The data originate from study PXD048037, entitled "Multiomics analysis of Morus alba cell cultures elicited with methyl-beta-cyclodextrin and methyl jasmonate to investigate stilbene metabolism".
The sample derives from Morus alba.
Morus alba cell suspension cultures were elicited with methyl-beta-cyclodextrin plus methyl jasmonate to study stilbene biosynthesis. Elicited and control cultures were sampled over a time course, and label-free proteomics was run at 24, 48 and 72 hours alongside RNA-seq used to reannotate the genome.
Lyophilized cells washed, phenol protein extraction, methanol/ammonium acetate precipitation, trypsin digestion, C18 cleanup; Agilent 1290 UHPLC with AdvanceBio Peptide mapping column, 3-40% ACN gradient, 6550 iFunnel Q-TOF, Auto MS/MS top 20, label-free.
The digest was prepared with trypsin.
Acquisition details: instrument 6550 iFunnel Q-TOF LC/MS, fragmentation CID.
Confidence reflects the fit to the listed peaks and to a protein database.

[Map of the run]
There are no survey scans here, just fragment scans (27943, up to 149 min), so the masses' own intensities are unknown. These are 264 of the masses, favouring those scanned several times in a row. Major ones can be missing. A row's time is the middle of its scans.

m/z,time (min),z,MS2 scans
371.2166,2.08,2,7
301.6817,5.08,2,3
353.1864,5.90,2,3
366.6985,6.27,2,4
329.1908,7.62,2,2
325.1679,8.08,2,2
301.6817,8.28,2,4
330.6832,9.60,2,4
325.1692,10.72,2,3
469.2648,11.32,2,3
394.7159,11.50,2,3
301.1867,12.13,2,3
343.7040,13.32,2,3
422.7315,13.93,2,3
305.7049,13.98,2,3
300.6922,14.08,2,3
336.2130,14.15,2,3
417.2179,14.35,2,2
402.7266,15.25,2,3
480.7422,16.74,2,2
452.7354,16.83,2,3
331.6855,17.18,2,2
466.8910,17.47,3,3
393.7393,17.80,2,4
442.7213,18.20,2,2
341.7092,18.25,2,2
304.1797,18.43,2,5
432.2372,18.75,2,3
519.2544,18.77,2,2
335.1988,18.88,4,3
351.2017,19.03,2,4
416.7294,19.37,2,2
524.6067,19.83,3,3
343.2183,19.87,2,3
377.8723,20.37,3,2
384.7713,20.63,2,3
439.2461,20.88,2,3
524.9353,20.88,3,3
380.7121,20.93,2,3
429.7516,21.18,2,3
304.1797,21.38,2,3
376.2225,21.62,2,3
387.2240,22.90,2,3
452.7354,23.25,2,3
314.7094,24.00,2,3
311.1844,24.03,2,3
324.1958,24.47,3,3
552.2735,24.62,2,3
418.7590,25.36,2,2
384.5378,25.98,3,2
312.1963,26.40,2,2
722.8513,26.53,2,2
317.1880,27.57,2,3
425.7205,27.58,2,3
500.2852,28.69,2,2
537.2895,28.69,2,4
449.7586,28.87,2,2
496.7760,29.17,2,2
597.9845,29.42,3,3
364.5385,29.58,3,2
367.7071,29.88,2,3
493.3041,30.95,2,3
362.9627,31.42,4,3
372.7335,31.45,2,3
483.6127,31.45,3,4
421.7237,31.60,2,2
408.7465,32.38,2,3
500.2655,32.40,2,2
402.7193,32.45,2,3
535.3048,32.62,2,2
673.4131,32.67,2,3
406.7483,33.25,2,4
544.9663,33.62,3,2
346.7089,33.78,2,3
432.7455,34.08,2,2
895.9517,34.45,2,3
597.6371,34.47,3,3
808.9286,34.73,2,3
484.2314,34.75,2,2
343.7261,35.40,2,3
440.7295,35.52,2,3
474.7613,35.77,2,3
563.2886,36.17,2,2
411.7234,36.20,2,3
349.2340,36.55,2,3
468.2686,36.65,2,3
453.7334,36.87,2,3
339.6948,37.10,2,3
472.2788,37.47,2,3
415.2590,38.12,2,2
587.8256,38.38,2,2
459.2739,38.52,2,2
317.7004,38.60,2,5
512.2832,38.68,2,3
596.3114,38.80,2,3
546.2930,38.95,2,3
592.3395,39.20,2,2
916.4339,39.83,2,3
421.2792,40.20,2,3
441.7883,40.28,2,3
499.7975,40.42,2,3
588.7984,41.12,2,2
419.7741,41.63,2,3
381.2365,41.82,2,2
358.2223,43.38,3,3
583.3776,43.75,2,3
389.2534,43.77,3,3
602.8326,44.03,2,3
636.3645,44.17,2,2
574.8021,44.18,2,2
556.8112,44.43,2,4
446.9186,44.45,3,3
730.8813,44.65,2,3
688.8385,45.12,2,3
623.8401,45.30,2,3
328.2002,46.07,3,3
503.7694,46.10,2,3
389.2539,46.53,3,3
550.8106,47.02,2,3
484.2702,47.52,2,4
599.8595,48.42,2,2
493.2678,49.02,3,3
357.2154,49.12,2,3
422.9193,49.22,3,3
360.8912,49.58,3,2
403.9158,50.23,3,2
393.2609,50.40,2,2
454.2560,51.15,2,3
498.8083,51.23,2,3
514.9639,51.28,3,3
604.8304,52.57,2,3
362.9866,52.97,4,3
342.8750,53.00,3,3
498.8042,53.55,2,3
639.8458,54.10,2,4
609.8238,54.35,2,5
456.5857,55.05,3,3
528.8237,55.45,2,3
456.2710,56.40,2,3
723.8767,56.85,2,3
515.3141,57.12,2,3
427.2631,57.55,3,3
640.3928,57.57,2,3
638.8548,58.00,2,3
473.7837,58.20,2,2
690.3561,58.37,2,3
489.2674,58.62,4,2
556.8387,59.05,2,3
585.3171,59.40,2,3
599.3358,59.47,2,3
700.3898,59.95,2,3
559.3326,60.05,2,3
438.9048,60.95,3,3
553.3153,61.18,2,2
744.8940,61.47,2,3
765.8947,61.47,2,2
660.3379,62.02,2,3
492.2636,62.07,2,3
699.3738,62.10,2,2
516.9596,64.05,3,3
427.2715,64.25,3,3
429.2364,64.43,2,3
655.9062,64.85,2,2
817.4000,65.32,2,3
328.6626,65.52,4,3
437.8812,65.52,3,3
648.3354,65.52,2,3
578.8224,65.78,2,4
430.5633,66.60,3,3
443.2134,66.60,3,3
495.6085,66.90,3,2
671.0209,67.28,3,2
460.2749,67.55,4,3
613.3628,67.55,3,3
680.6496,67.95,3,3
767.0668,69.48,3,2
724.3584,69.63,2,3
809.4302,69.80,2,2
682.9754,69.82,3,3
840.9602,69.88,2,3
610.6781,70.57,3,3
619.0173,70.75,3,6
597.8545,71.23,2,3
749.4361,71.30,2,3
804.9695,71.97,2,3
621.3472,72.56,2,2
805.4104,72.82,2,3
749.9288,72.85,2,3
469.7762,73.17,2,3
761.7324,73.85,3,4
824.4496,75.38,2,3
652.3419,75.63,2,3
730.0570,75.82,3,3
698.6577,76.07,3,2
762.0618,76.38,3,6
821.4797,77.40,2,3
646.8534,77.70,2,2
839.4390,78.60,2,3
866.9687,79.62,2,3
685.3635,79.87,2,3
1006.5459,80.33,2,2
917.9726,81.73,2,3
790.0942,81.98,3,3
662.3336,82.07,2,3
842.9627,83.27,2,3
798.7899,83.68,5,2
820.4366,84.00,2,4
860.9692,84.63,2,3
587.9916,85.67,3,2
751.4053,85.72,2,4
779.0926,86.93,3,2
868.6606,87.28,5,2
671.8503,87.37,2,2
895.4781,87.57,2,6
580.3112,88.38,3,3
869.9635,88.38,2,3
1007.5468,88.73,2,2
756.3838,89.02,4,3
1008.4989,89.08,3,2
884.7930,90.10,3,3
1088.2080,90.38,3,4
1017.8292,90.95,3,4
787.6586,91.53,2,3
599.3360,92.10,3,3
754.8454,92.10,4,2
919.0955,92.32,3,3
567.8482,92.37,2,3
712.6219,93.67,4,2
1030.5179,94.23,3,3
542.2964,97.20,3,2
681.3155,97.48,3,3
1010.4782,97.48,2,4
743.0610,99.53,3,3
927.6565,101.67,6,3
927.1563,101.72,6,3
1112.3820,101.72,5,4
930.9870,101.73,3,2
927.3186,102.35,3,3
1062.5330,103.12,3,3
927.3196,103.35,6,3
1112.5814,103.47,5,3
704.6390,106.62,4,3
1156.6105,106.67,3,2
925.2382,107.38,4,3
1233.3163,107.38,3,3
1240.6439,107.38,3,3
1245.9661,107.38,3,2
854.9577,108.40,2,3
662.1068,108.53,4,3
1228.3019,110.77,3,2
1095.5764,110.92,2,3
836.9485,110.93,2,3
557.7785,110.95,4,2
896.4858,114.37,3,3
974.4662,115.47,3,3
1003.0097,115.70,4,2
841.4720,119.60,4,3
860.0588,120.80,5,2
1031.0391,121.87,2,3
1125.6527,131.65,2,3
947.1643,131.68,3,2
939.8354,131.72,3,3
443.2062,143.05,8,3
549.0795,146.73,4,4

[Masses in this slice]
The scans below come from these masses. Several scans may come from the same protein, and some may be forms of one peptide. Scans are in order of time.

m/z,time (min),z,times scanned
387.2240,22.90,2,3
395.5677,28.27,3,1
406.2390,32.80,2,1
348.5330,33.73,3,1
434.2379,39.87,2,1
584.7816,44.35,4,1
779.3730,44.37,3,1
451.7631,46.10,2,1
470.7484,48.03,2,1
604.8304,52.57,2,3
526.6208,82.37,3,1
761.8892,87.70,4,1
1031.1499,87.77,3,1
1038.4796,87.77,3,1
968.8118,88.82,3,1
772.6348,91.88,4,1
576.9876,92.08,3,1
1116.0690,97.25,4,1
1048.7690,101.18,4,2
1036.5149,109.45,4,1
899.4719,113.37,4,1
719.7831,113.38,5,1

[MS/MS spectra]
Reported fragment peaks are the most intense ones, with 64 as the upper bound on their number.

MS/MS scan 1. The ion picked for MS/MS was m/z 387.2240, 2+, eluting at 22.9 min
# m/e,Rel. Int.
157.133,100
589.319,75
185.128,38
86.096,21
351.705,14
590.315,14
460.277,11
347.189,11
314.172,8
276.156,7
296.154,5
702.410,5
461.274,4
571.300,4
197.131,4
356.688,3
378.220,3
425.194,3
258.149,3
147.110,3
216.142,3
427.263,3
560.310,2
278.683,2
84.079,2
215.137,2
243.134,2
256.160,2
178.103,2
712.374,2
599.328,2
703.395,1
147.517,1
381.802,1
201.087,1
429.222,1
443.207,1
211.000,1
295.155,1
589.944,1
Match: ALEIAEK, 99%
Source protein: 2,3-bisphosphoglycerate-independent phosphoglycerate mutase (L484_022764, W9SCE4, Morus notabilis)
Marked peaks: immonium L/I at 86.10, y1 at 147.11, a2 at 157.13, b2 at 185.13, internal AE at 201.09, internal LE at 243.13, y2-H2O at 258.15, y2 at 276.16, b3 at 314.17, y3 at 347.19, y6²⁺ at 351.71, p-H2O²⁺ at 378.22, b4 at 427.26, y4 at 460.28, y5-H2O at 571.30, y5 at 589.32, y6 at 702.41

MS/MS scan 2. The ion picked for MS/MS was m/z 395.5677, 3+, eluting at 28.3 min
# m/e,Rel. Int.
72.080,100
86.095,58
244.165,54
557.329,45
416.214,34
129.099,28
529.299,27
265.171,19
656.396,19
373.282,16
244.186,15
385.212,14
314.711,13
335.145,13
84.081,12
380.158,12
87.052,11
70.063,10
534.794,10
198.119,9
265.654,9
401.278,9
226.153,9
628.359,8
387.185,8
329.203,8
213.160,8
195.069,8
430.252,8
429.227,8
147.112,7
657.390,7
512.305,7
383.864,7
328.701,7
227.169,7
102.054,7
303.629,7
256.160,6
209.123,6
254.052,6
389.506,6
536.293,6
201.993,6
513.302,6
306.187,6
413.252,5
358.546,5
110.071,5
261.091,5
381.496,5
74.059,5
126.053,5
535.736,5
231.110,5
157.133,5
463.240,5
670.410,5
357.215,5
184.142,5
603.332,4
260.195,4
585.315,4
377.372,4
Match: VKTEVVIGDPK, 99%
Source protein: Universal stress protein A-like protein (L484_007710, W9SLX9, Morus notabilis)
Marked peaks: immonium P at 70.06, immonium V at 72.08, y1²⁺ at 74.06, immonium K-NH3 at 84.08, immonium L/I at 86.10, immonium E at 102.05, y1 at 147.11, internal VI at 213.16, y2-H2O at 226.15, y2 at 244.17, b6²⁺ at 328.70, y4 at 416.21, y5 at 529.30, y10-NH3²⁺ at 534.79, b5 at 557.33, y6 at 628.36, b6 at 656.40

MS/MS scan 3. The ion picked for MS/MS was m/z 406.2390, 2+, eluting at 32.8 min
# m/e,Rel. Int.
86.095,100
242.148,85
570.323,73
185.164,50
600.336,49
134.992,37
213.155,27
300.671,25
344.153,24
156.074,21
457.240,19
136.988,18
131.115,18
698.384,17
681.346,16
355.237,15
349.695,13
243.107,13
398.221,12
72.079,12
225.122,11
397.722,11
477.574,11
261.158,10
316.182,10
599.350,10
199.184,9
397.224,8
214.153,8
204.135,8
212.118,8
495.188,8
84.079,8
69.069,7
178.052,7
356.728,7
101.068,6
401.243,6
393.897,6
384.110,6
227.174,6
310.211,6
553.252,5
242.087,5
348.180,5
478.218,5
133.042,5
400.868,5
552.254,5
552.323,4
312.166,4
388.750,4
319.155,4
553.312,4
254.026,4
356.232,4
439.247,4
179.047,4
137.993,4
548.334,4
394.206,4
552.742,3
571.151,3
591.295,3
Match: IQILTSH, 99%
Source protein: 2,3-bisphosphoglycerate-independent phosphoglycerate mutase (L484_022764, W9SCE4, Morus notabilis)
Marked peaks: immonium L/I at 86.10, y1 at 156.07, a2 at 214.15, b2-NH3 at 225.12, internal IL at 227.17, b2 at 242.15, y2 at 243.11, y3 at 344.15, y6²⁺ at 349.70, b3 at 355.24, p-H2O²⁺ at 397.22, p-NH3²⁺ at 397.72, y4 at 457.24, y5-H2O at 552.32, y5 at 570.32, y6-NH3 at 681.35, y6 at 698.38

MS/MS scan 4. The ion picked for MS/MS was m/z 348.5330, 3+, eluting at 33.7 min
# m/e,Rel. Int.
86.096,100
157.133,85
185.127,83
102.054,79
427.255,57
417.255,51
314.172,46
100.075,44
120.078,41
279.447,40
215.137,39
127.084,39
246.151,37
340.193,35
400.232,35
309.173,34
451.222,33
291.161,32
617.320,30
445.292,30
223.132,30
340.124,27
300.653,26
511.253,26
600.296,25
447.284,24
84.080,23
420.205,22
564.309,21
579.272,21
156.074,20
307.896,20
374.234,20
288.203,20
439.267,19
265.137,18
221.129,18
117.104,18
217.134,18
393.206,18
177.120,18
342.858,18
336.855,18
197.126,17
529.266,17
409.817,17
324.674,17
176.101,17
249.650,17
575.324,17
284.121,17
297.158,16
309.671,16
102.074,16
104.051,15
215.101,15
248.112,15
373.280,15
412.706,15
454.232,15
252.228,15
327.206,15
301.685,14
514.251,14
Against scan 1, the neutral mass is about 270.14 Da heavier. Recurring here: that scan's b2, b3 and b4. Shifted by that mass: scan 1's y1 to 417.26 (y3 here).
Match: ALEIAEK(carb)AR, 85%
Source protein: 2,3-bisphosphoglycerate-independent phosphoglycerate mutase (L484_022764, W9SCE4, Morus notabilis)
Marked peaks: immonium L/I at 86.10, immonium E at 102.05, a2 at 157.13, b2 at 185.13, y4-NH3²⁺ at 265.14, y5-NH3²⁺ at 300.65, y5²⁺ at 309.17, b3 at 314.17, p-NH3³⁺ at 342.86, y3-NH3 at 400.23, y3 at 417.26, b4 at 427.26, y4-NH3 at 529.27

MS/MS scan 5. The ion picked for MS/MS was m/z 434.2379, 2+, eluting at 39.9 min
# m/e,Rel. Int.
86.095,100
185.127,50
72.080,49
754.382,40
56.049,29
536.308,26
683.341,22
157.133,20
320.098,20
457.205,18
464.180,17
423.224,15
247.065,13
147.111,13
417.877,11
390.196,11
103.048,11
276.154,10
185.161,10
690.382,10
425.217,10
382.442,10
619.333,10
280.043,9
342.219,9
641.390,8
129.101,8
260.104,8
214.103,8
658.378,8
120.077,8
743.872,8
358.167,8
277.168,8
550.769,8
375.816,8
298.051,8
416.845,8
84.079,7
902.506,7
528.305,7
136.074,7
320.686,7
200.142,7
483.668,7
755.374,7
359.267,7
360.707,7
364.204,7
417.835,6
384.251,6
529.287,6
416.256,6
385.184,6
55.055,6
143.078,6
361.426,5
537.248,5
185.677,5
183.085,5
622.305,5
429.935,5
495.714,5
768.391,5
Match: LAM(ox)LFEK, 99%
Source protein: 31 kDa ribonucleoprotein (L484_018949, W9RV57, Morus notabilis)
Marked peaks: immonium L/I at 86.10, y1-H2O at 129.10, y1 at 147.11, a2 at 157.13, b2 at 185.13, y2 at 276.15, y3 at 423.22, y4 at 536.31, y5 at 683.34, y6-CH4SO at 690.38, y6 at 754.38

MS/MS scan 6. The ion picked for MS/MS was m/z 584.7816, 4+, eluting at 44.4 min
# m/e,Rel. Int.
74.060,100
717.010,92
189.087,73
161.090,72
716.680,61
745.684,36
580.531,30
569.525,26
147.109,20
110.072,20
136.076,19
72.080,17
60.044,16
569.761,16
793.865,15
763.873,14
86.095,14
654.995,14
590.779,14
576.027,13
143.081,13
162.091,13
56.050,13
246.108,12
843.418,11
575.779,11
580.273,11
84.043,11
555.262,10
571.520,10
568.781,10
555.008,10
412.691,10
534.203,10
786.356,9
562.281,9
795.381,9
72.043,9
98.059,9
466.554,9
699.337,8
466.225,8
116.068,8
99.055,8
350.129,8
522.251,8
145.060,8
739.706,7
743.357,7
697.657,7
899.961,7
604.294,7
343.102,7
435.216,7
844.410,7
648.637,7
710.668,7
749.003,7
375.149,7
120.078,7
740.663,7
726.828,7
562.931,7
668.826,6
Match: TSGEYLVHNGVHTFAC(cam)SETVK, 90%
Source protein: 2,3-bisphosphoglycerate-independent phosphoglycerate mutase (L484_022764, W9SCE4, Morus notabilis)
Marked peaks: immonium S at 60.04, immonium V at 72.08, y1²⁺ at 74.06, immonium E-H2O at 84.04, immonium L/I at 86.10, immonium H at 110.07, immonium Y at 136.08, internal SG at 145.06, a2 at 161.09, a2 isotope at 162.09, b2 at 189.09, b3 at 246.11, b4 at 375.15, b8-H2O²⁺ at 435.22, p-H2O⁴⁺ at 580.27, p-NH3⁴⁺ at 580.53, b19³⁺ at 697.66, y19³⁺ at 716.68, y19³⁺ isotope at 717.01, y20³⁺ at 745.68, y14²⁺ at 793.87, y15²⁺ at 843.42, y16²⁺ at 899.96

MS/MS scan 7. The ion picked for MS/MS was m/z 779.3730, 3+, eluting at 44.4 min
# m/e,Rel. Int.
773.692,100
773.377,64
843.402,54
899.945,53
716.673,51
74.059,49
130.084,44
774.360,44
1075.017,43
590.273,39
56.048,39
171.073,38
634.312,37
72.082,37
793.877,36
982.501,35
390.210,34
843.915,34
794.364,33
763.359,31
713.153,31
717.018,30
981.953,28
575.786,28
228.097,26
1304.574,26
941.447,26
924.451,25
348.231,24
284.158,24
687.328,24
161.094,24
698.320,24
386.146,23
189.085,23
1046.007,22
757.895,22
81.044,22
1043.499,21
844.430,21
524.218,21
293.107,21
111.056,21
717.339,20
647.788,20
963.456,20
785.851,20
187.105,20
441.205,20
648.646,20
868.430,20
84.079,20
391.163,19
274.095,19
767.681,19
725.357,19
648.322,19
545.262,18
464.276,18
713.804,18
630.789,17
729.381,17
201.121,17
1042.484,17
The same neutral mass as scan 6, at another charge and at about the same time. The peaks in common include that scan's b2, y1²⁺, y14²⁺, y15²⁺, y16²⁺ and y19³⁺.
Match: TSGEYLVHNGVHTFAC(cam)SETVK, 99%
Source protein: 2,3-bisphosphoglycerate-independent phosphoglycerate mutase (L484_022764, W9SCE4, Morus notabilis)
Marked peaks: immonium V at 72.08, y1²⁺ at 74.06, immonium K-NH3 at 84.08, y1-NH3 at 130.08, a2 at 161.09, b2-H2O at 171.07, b2 at 189.09, b3-H2O at 228.10, y10²⁺ at 590.27, y19³⁺ at 716.67, y13²⁺ at 725.36, b14-NH3²⁺ at 763.36, p-H2O³⁺ at 773.38, p-NH3³⁺ at 773.69, y14²⁺ at 793.88, y7 at 794.36, y15²⁺ at 843.40, y16²⁺ at 899.95, y8 at 941.45, y9 at 1042.48, y18²⁺ at 1046.01

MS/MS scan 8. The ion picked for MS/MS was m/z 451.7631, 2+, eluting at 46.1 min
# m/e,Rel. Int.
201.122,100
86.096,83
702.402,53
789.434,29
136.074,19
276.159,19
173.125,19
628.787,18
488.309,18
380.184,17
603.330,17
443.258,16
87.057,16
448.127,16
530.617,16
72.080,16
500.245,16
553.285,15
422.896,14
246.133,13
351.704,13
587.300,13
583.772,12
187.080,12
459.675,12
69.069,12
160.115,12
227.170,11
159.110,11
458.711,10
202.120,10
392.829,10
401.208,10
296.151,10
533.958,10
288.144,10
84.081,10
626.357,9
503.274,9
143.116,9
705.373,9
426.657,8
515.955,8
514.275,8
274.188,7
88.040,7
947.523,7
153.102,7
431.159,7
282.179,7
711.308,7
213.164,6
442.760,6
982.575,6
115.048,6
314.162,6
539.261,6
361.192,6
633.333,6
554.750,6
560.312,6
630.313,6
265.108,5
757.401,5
Match: LSVDVLEK, 99%
Source protein: Protein ATEB1 homolog 2 (L484_005306, W9QQ60, Morus notabilis)
Marked peaks: immonium V at 72.08, immonium K-NH3 at 84.08, immonium L/I at 86.10, immonium D at 88.04, a2 at 173.13, b2 at 201.12, y2 at 276.16, b3-H2O at 282.18, y6²⁺ at 351.70, p-H2O²⁺ at 442.76, p-NH3²⁺ at 443.26, y4 at 488.31, y5 at 603.33, y6 at 702.40, y7 at 789.43

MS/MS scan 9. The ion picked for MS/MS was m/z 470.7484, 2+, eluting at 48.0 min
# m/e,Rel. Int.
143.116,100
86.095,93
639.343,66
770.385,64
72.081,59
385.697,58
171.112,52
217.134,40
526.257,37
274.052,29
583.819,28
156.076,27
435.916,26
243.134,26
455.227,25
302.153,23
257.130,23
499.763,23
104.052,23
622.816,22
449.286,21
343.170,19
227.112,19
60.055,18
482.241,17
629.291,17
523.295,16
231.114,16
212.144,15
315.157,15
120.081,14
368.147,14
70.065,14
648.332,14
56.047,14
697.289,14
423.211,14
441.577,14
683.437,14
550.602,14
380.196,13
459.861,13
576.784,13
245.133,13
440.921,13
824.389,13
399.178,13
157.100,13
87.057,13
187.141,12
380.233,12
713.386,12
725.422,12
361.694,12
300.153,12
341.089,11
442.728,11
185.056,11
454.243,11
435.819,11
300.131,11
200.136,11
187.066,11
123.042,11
Match: AVMLADIAH, 99%
Source protein: Serine hydroxymethyltransferase (L484_025550, W9RZN3, Morus notabilis)
Marked peaks: immonium V at 72.08, immonium L/I at 86.10, immonium M at 104.05, a2 at 143.12, y1 at 156.08, b2 at 171.11, internal ML-CO at 217.13, y2 at 227.11, internal VM at 231.11, internal ML at 245.13, internal LAD at 300.15, b3 at 302.15, y7²⁺ at 385.70, y4 at 455.23, y5 at 526.26, y6 at 639.34, y7 at 770.39

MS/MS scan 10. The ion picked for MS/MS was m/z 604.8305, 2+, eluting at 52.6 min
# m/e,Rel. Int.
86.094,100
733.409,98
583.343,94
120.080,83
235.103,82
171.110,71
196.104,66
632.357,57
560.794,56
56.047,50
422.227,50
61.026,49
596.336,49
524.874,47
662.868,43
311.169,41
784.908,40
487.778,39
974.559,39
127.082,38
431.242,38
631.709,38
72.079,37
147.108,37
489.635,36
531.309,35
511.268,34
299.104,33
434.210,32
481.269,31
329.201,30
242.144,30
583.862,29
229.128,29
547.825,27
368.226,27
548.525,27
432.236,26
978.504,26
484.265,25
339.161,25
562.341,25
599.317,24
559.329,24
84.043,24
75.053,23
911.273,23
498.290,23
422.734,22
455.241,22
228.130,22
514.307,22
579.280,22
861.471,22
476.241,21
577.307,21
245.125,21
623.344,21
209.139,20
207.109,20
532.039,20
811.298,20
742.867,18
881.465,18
Match: FSLQTTVEGVK, 98%
Source protein: CAP-Gly domain-containing protein (L484_000576, W9SEM1, Morus notabilis)
Marked peaks: immonium V at 72.08, immonium E-H2O at 84.04, immonium L/I at 86.09, immonium F at 120.08, a2 at 207.11, y8-H2O²⁺ at 422.23, y8²⁺ at 431.24, b4 at 476.24, y9²⁺ at 487.78, y5 at 531.31, b5 at 577.31, y6 at 632.36, y7 at 733.41, y8 at 861.47, y9 at 974.56

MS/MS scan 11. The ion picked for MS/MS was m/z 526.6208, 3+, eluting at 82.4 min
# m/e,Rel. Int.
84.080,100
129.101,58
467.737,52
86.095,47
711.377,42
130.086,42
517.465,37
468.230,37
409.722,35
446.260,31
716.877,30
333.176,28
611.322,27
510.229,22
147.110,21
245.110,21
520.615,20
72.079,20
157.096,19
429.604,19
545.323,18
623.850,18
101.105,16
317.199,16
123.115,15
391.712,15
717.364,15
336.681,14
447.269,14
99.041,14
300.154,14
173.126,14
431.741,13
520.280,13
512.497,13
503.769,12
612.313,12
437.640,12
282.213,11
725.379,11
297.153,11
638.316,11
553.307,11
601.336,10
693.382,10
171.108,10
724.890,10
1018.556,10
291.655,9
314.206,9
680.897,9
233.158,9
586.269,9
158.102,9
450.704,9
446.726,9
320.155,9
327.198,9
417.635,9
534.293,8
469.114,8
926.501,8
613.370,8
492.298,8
Match: no reliable match

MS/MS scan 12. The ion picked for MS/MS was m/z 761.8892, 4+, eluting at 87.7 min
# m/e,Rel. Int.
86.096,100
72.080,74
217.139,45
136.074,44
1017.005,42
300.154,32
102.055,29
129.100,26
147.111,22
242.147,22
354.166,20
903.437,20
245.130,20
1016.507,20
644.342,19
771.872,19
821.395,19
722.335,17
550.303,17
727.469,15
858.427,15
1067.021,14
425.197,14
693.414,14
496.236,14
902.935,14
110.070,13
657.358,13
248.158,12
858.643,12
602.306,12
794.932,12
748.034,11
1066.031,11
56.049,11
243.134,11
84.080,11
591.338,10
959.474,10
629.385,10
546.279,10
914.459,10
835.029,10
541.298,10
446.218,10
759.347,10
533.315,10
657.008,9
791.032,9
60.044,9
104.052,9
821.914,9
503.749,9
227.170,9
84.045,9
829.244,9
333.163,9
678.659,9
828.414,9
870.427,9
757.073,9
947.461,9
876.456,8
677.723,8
Match: MILDAIEQVGGIYVVTADHGNAEDMVKR, 90%
Source protein: 2,3-bisphosphoglycerate-independent phosphoglycerate mutase (L484_022764, W9SCE4, Morus notabilis)
Marked peaks: immonium V at 72.08, immonium E-H2O at 84.05, immonium K-NH3 at 84.08, immonium L/I at 86.10, immonium E at 102.06, immonium M at 104.05, immonium H at 110.07, immonium Y at 136.07, a2 at 217.14, internal IE at 243.13, b2 at 245.13, internal LDA at 300.15, y4 at 533.32, b6 at 657.36, y13²⁺ at 722.34, y14²⁺ at 771.87, y15²⁺ at 821.40, y16²⁺ at 902.94, y16²⁺ isotope at 903.44, b8 at 914.46, y17²⁺ at 959.47, y19²⁺ at 1016.51, y19²⁺ isotope at 1017.01, y20²⁺ at 1066.03

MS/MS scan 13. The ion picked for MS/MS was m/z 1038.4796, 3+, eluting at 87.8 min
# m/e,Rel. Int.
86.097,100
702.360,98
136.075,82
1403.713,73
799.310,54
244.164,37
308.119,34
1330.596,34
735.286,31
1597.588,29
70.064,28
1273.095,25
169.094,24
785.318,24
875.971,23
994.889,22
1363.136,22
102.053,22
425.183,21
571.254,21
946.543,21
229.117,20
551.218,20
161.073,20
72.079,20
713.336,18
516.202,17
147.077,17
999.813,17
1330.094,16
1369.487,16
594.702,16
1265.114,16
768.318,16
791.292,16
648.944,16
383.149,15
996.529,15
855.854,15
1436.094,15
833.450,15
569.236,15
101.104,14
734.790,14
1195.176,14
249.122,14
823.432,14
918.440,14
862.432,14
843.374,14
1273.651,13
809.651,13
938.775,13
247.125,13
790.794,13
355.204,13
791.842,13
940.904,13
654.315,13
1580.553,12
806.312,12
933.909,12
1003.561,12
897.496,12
Match: SGYFNPEMEEYVEIPSDTGITFNVQPK + a sodium ion in place of a proton (+21.982 Da) (site open), 40%
Source protein: 2,3-bisphosphoglycerate-independent phosphoglycerate mutase (L484_022764, W9SCE4, Morus notabilis), if the peptide is right
Marked peaks: immonium P at 70.06, immonium V at 72.08, immonium L/I at 86.10, immonium Y at 136.08, internal VE at 229.12, y2 at 244.16, internal TF at 249.12, b3 at 308.12, y3-NH3 at 355.20, internal YFN at 425.18, b5-H2O at 551.22, b5 at 569.24, y13²⁺ at 702.36, b7-H2O at 799.31, y15²⁺ at 823.43, y7 at 833.45, y8 at 946.54, y9 at 1003.56, y22²⁺ at 1273.10, y23²⁺ at 1330.09, y23²⁺ isotope at 1330.60, b11 at 1369.49, y13 at 1403.71, b13 at 1597.59

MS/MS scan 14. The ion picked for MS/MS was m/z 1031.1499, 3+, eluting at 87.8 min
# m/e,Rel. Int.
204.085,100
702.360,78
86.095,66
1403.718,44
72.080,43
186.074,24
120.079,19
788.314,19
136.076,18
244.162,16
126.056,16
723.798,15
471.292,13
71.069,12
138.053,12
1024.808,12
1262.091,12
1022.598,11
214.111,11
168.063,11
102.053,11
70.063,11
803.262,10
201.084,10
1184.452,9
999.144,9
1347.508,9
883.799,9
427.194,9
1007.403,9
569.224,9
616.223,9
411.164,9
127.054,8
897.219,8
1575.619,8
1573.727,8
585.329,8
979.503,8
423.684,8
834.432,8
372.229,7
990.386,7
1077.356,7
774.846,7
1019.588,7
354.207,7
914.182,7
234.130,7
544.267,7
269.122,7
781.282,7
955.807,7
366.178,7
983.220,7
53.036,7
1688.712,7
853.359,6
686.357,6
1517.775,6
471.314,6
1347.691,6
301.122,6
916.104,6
Match: SGYFNPEMEEYVEIPSDTGITFNVQPK, 90%
Source protein: 2,3-bisphosphoglycerate-independent phosphoglycerate mutase (L484_022764, W9SCE4, Morus notabilis)
Marked peaks: immonium P at 70.06, immonium V at 72.08, immonium L/I at 86.10, immonium F at 120.08, immonium Y at 136.08, y2 at 244.16, y3 at 372.23, y4 at 471.29, y5 at 585.33, internal PEMEE at 616.22, y13²⁺ at 702.36, b10 at 1184.45, y22²⁺ at 1262.09, b11 at 1347.51, y13 at 1403.72, b13 at 1575.62, b14 at 1688.71

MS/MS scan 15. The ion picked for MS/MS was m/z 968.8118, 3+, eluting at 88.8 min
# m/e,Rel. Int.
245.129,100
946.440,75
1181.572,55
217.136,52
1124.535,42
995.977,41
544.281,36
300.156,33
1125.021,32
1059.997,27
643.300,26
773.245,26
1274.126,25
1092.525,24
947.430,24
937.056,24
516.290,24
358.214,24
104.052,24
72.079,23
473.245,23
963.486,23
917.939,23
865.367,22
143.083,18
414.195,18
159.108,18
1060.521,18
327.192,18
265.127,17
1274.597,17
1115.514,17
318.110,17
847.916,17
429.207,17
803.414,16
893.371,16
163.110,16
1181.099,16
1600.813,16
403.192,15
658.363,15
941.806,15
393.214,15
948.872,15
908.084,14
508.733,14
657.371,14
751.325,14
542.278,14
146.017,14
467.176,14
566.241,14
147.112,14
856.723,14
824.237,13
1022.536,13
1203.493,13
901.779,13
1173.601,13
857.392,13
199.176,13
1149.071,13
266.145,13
Compared with scan 12, this peptide measures about 140.11 Da lighter. Recurring here: scan 12's b2 and b6. Shifted by that mass, divided by the ion's charge: scan 12's y19²⁺ to 946.44 (y18²⁺ here), y20²⁺ to 995.98 (y19²⁺ here).
Match: MILDAIEQVGGIYVVTADHGNAEDM(ox)VK, 98%
Source protein: 2,3-bisphosphoglycerate-independent phosphoglycerate mutase (L484_022764, W9SCE4, Morus notabilis)
Marked peaks: immonium V at 72.08, immonium M at 104.05, y1 at 147.11, a2 at 217.14, b2 at 245.13, internal LDA at 300.16, b3 at 358.21, y3 at 393.21, b4 at 473.25, y9²⁺ at 508.73, a5 at 516.29, b5 at 544.28, y10²⁺ at 566.24, b6 at 657.37, y17²⁺ at 917.94, y18²⁺ at 946.44, y19²⁺ at 995.98, y20²⁺ at 1060.00, y21-H2O²⁺ at 1115.51, y21²⁺ at 1124.54, y24²⁺ at 1274.13

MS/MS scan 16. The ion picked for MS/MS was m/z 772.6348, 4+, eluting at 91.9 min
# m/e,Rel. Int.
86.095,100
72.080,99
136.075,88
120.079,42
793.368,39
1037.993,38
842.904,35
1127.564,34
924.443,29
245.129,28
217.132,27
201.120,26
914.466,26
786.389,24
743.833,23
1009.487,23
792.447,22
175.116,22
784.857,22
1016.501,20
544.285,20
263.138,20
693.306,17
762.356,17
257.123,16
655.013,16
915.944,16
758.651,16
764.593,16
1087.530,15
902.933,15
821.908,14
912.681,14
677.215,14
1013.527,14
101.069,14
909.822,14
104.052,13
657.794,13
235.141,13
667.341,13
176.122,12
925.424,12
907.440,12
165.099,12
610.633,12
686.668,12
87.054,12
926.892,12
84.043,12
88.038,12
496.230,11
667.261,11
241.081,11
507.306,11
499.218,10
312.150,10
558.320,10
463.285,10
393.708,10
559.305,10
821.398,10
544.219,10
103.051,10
Match: none found

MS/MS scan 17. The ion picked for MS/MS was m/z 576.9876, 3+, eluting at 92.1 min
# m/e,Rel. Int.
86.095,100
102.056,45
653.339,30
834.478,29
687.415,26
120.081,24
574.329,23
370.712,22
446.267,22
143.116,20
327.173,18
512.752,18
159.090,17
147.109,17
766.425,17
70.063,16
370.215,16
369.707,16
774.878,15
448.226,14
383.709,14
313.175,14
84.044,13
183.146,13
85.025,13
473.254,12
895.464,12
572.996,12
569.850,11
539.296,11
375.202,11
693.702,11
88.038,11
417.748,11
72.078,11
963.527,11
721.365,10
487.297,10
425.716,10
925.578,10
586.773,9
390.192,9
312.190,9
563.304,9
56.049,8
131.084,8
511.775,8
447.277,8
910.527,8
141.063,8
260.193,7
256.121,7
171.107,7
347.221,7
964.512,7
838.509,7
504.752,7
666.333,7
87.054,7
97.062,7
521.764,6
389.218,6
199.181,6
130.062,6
Match: GRPLDNLEFLQWLK, 99%
Source protein: Protein ATEB1 homolog 2 (L484_005306, W9QQ60, Morus notabilis)
Marked peaks: immonium P at 70.06, immonium E-H2O at 84.04, immonium L/I at 86.10, immonium N at 87.05, immonium D at 88.04, immonium E at 102.06, immonium F at 120.08, immonium W at 159.09, y2 at 260.19, b6²⁺ at 327.17, b7-NH3²⁺ at 375.20, b7²⁺ at 383.71, internal FLQ at 389.22, y6²⁺ at 417.75, b8²⁺ at 448.23, b9²⁺ at 521.76, b5 at 539.30, y4 at 574.33, b6 at 653.34, y5 at 687.42, b7 at 766.43, y6 at 834.48, b8 at 895.46, y7 at 963.53

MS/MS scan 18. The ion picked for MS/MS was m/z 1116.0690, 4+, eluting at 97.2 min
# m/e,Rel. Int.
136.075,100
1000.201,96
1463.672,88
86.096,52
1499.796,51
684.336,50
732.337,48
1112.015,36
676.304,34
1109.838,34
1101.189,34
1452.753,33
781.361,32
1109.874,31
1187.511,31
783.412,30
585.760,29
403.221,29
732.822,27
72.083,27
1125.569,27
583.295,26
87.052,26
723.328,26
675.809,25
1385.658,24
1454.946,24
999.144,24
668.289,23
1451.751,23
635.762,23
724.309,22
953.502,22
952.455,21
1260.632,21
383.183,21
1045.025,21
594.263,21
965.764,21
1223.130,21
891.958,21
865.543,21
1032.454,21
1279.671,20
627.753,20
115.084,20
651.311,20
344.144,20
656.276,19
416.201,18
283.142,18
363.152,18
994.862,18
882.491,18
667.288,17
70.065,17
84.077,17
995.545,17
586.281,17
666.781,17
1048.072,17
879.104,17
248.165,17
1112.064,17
Match: LREETNSNDQYLPPFVIVDENGKPVGPIVDGDAVVTFNFR, 90%
Source protein: 2,3-bisphosphoglycerate-independent phosphoglycerate mutase (L484_022764, W9SCE4, Morus notabilis)
Marked peaks: immonium P at 70.07, immonium V at 72.08, immonium L/I at 86.10, immonium Y at 136.08, internal VDE at 344.14, y4 at 583.30, b10-NH3²⁺ at 585.76, b10²⁺ at 594.26, b11-H2O²⁺ at 666.78, b11-NH3²⁺ at 667.29, b11²⁺ at 675.81, b11²⁺ isotope at 676.30, y5 at 684.34, b12-H2O²⁺ at 723.33, b12²⁺ at 732.34, y6 at 783.41, y7 at 882.49, b16²⁺ at 952.46, y8 at 953.50, y28³⁺ at 1000.20, y10 at 1125.57, b10 at 1187.51, y23²⁺ at 1223.13, y24²⁺ at 1279.67, y13 at 1452.75, b12 at 1463.67, y28²⁺ at 1499.80

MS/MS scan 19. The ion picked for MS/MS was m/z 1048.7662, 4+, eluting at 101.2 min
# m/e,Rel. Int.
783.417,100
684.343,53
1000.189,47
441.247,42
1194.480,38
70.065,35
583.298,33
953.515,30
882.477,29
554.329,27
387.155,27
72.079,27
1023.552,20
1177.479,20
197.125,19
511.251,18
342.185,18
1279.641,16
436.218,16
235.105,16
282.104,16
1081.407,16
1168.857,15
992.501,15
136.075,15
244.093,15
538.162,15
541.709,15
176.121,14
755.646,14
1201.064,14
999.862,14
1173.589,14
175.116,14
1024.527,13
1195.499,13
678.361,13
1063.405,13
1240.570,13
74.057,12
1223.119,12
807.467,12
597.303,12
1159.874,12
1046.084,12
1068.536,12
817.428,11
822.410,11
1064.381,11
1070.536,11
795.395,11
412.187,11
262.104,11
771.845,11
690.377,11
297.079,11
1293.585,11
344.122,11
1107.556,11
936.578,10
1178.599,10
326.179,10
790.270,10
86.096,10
Relative to scan 18, this peptide measures about 269.21 Da lighter. Shared peaks include scan 18's y4, y5, y6, y7, y8, y23²⁺ and y28³⁺. Shifted by that mass: that scan's b12 to 1194.48 (b10 here).
Match: EETNSNDQYLPPFVIVDENGKPVGPIVDGDAVVTFNFR, 90%
Source protein: 2,3-bisphosphoglycerate-independent phosphoglycerate mutase (L484_022764, W9SCE4, Morus notabilis)
Marked peaks: immonium P at 70.07, immonium V at 72.08, immonium L/I at 86.10, immonium Y at 136.08, y1 at 175.12, internal PV at 197.13, internal DQ at 244.09, internal PPFV at 441.25, internal PPFVI at 554.33, y4 at 583.30, y5 at 684.34, y6 at 783.42, b7 at 790.27, y15-NH3²⁺ at 795.40, y7 at 882.48, y8 at 953.52, y28³⁺ at 1000.19, b9-H2O at 1063.41, b9-NH3 at 1064.38, y9 at 1068.54, b9 at 1081.41, y10-H2O at 1107.56, y22²⁺ at 1173.59, b10-NH3 at 1177.48, b10 at 1194.48, y23²⁺ at 1223.12, y11 at 1240.57, y24²⁺ at 1279.64

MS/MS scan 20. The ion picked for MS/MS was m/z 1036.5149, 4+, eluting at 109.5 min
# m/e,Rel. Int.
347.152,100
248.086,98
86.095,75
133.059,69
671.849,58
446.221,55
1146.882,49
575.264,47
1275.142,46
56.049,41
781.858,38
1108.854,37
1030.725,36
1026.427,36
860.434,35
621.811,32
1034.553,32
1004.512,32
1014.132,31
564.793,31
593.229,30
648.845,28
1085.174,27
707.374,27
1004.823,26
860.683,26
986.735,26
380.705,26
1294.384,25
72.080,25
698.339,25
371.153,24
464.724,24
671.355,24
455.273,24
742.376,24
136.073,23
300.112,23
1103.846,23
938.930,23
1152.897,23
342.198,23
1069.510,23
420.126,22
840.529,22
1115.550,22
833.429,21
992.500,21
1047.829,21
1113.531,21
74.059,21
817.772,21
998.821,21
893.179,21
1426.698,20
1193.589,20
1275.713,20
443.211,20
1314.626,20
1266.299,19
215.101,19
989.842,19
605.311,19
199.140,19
Match: FRSDVPQGGLANVAATVMNLHGLEAPSN(deam)YETTLIEVVDN, 50%; or FRSDVPQGGLANVAATVMNLHGLEAPSNYETTLIEVVDN with an M+1 precursor, 15%; or FRSDVPQGGLANVAATVMN(deam)LHGLEAPSNYETTLIEVVDN, 10%
Source protein: 2,3-bisphosphoglycerate-independent phosphoglycerate mutase (L484_022764, W9SCE4, Morus notabilis), if the peptide is right
Marked peaks, taking the likeliest candidate: immonium V at 72.08, immonium T at 74.06, immonium L/I at 86.10, y1 at 133.06, immonium Y at 136.07, y2 at 248.09, internal IEV at 342.20, y3 at 347.15, internal APSN(deam) at 371.15, internal EVVD at 443.21, y4 at 446.22, b11²⁺ at 564.79, y5 at 575.26, b5 at 605.31, b12²⁺ at 621.81, b13²⁺ at 671.36, b14-NH3²⁺ at 698.34, b15²⁺ at 742.38, b17-H2O²⁺ at 833.43, b29³⁺ at 1004.51, y10-NH3 at 1115.55, b36³⁺ at 1266.30, b25²⁺ at 1275.14

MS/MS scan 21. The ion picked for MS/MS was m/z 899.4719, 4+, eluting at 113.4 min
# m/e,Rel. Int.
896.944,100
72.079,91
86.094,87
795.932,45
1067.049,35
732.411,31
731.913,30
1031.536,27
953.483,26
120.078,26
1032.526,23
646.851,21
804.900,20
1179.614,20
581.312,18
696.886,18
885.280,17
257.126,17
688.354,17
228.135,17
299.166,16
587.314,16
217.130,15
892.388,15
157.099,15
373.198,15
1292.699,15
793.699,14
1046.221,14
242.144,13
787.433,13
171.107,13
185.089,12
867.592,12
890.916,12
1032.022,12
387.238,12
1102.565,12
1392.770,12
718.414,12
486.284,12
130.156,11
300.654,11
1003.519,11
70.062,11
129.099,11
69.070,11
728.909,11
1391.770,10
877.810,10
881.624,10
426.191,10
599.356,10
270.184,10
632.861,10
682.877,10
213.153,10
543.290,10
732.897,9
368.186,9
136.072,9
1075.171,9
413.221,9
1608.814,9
Match: AVMLADIAHISGLVAAGVIPSPFEYADVVTTTTHK, 90%
Source protein: Serine hydroxymethyltransferase (L484_025550, W9RZN3, Morus notabilis)
Marked peaks: immonium P at 70.06, immonium V at 72.08, immonium L/I at 86.09, immonium F at 120.08, internal GV at 157.10, internal AGV at 228.14, y3-NH3 at 368.19, b12-H2O²⁺ at 581.31, y5 at 587.31, b13²⁺ at 646.85, y6 at 688.35, b15²⁺ at 731.91, b15²⁺ isotope at 732.41, y7 at 787.43, b17²⁺ at 795.93, y14²⁺ at 804.90, y16²⁺ at 896.94, y17²⁺ at 953.48, y19²⁺ at 1031.54, y20²⁺ at 1067.05, y21²⁺ at 1102.57, b12 at 1179.61, b13 at 1292.70, b14 at 1391.77, b14 isotope at 1392.77, y14 at 1608.81

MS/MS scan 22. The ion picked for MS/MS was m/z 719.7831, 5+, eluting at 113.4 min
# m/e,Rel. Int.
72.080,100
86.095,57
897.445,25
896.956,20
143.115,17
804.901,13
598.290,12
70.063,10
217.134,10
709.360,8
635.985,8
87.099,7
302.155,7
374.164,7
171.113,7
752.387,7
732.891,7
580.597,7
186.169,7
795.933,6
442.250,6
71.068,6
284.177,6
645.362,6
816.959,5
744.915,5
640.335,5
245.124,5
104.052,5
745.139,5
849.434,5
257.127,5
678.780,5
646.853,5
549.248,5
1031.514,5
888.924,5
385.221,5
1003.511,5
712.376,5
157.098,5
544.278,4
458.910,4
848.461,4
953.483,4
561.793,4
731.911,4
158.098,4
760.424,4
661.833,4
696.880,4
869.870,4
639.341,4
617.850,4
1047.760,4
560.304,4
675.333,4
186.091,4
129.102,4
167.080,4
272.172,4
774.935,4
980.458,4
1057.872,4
The same neutral mass as scan 21, at another charge and at about the same time. Shared peaks include scan 21's b13²⁺, b15²⁺, b17²⁺, y14²⁺, y16²⁺, y17²⁺ and y19²⁺.
Match: AVMLADIAHISGLVAAGVIPSPFEYADVVTTTTHK, 90%
Source protein: Serine hydroxymethyltransferase (L484_025550, W9RZN3, Morus notabilis)
Marked peaks: immonium P at 70.06, immonium V at 72.08, immonium L/I at 86.10, immonium L/I isotope at 87.10, immonium M at 104.05, y1-H2O at 129.10, a2 at 143.12, internal GV at 157.10, b2 at 171.11, y2 at 284.18, b3 at 302.16, y3 at 385.22, b11²⁺ at 561.79, y16³⁺ at 598.29, y17³⁺ at 635.99, b13²⁺ at 646.85, b15²⁺ at 731.91, b17²⁺ at 795.93, y14²⁺ at 804.90, y16²⁺ at 896.96, y17²⁺ at 953.48, y19²⁺ at 1031.51

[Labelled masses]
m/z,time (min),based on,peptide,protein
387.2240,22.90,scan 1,ALEIAEK,"2,3-bisphosphoglycerate-independent phosphoglycerate mutase (W9SCE4)"
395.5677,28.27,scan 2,VKTEVVIGDPK,Universal stress protein A-like protein (W9SLX9)
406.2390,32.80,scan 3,IQILTSH,"2,3-bisphosphoglycerate-independent phosphoglycerate mutase (W9SCE4)"
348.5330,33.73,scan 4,ALEIAEK(carb)AR,"2,3-bisphosphoglycerate-independent phosphoglycerate mutase (W9SCE4)"
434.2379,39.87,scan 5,LAM(ox)LFEK,31 kDa ribonucleoprotein (W9RV57)
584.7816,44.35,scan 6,TSGEYLVHNGVHTFAC(cam)SETVK,"2,3-bisphosphoglycerate-independent phosphoglycerate mutase (W9SCE4)"
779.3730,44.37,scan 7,TSGEYLVHNGVHTFAC(cam)SETVK,"2,3-bisphosphoglycerate-independent phosphoglycerate mutase (W9SCE4)"
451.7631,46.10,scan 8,LSVDVLEK,Protein ATEB1 homolog 2 (W9QQ60)
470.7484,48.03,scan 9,AVMLADIAH,Serine hydroxymethyltransferase (W9RZN3)
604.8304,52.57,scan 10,FSLQTTVEGVK,CAP-Gly domain-containing protein (W9SEM1)
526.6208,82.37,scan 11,no label,-
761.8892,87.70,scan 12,MILDAIEQVGGIYVVTADHGNAEDMVKR,"2,3-bisphosphoglycerate-independent phosphoglycerate mutase (W9SCE4)"
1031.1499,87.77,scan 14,SGYFNPEMEEYVEIPSDTGITFNVQPK,"2,3-bisphosphoglycerate-independent phosphoglycerate mutase (W9SCE4)"
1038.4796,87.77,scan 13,"SGYFNPEMEEYVEIPSDTGITFNVQPK plus a sodium ion in place of a proton (+21.982 Da), site not determined (only a guess)","2,3-bisphosphoglycerate-independent phosphoglycerate mutase (W9SCE4), if the peptide is right"
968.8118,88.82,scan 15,MILDAIEQVGGIYVVTADHGNAEDM(ox)VK,"2,3-bisphosphoglycerate-independent phosphoglycerate mutase (W9SCE4)"
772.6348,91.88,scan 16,no label,-
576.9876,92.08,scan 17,GRPLDNLEFLQWLK,Protein ATEB1 homolog 2 (W9QQ60)
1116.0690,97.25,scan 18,LREETNSNDQYLPPFVIVDENGKPVGPIVDGDAVVTFNFR,"2,3-bisphosphoglycerate-independent phosphoglycerate mutase (W9SCE4)"
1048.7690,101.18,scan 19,EETNSNDQYLPPFVIVDENGKPVGPIVDGDAVVTFNFR,"2,3-bisphosphoglycerate-independent phosphoglycerate mutase (W9SCE4)"
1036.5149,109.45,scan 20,FRSDVPQGGLANVAATVMNLHGLEAPSN(deam)YETTLIEVVDN (only a guess),"2,3-bisphosphoglycerate-independent phosphoglycerate mutase (W9SCE4), if the peptide is right"
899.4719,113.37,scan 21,AVMLADIAHISGLVAAGVIPSPFEYADVVTTTTHK,Serine hydroxymethyltransferase (W9RZN3)
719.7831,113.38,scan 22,AVMLADIAHISGLVAAGVIPSPFEYADVVTTTTHK,Serine hydroxymethyltransferase (W9RZN3)

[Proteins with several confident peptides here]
- Scans 1, 3, 4, 6, 7, 12, 14, 15, 18 and 19: 9 peptides of 2,3-bisphosphoglycerate-independent phosphoglycerate mutase (L484_022764, W9SCE4, Morus notabilis). These scans cover residues 247-286, 341-361, 374-400, 403-411, 454-481 and 495-501 of its 559 residues. Scans 13 and 20 may belong here too.
- Scans 8 and 17: 2 peptides of Protein ATEB1 homolog 2 (L484_005306, W9QQ60, Morus notabilis). These scans cover residues 98-111 and 202-209 of its 277 residues.
- Scans 9, 21 and 22: 2 peptides of Serine hydroxymethyltransferase (L484_025550, W9RZN3, Morus notabilis). These scans cover residues 234-268 of its 351 residues.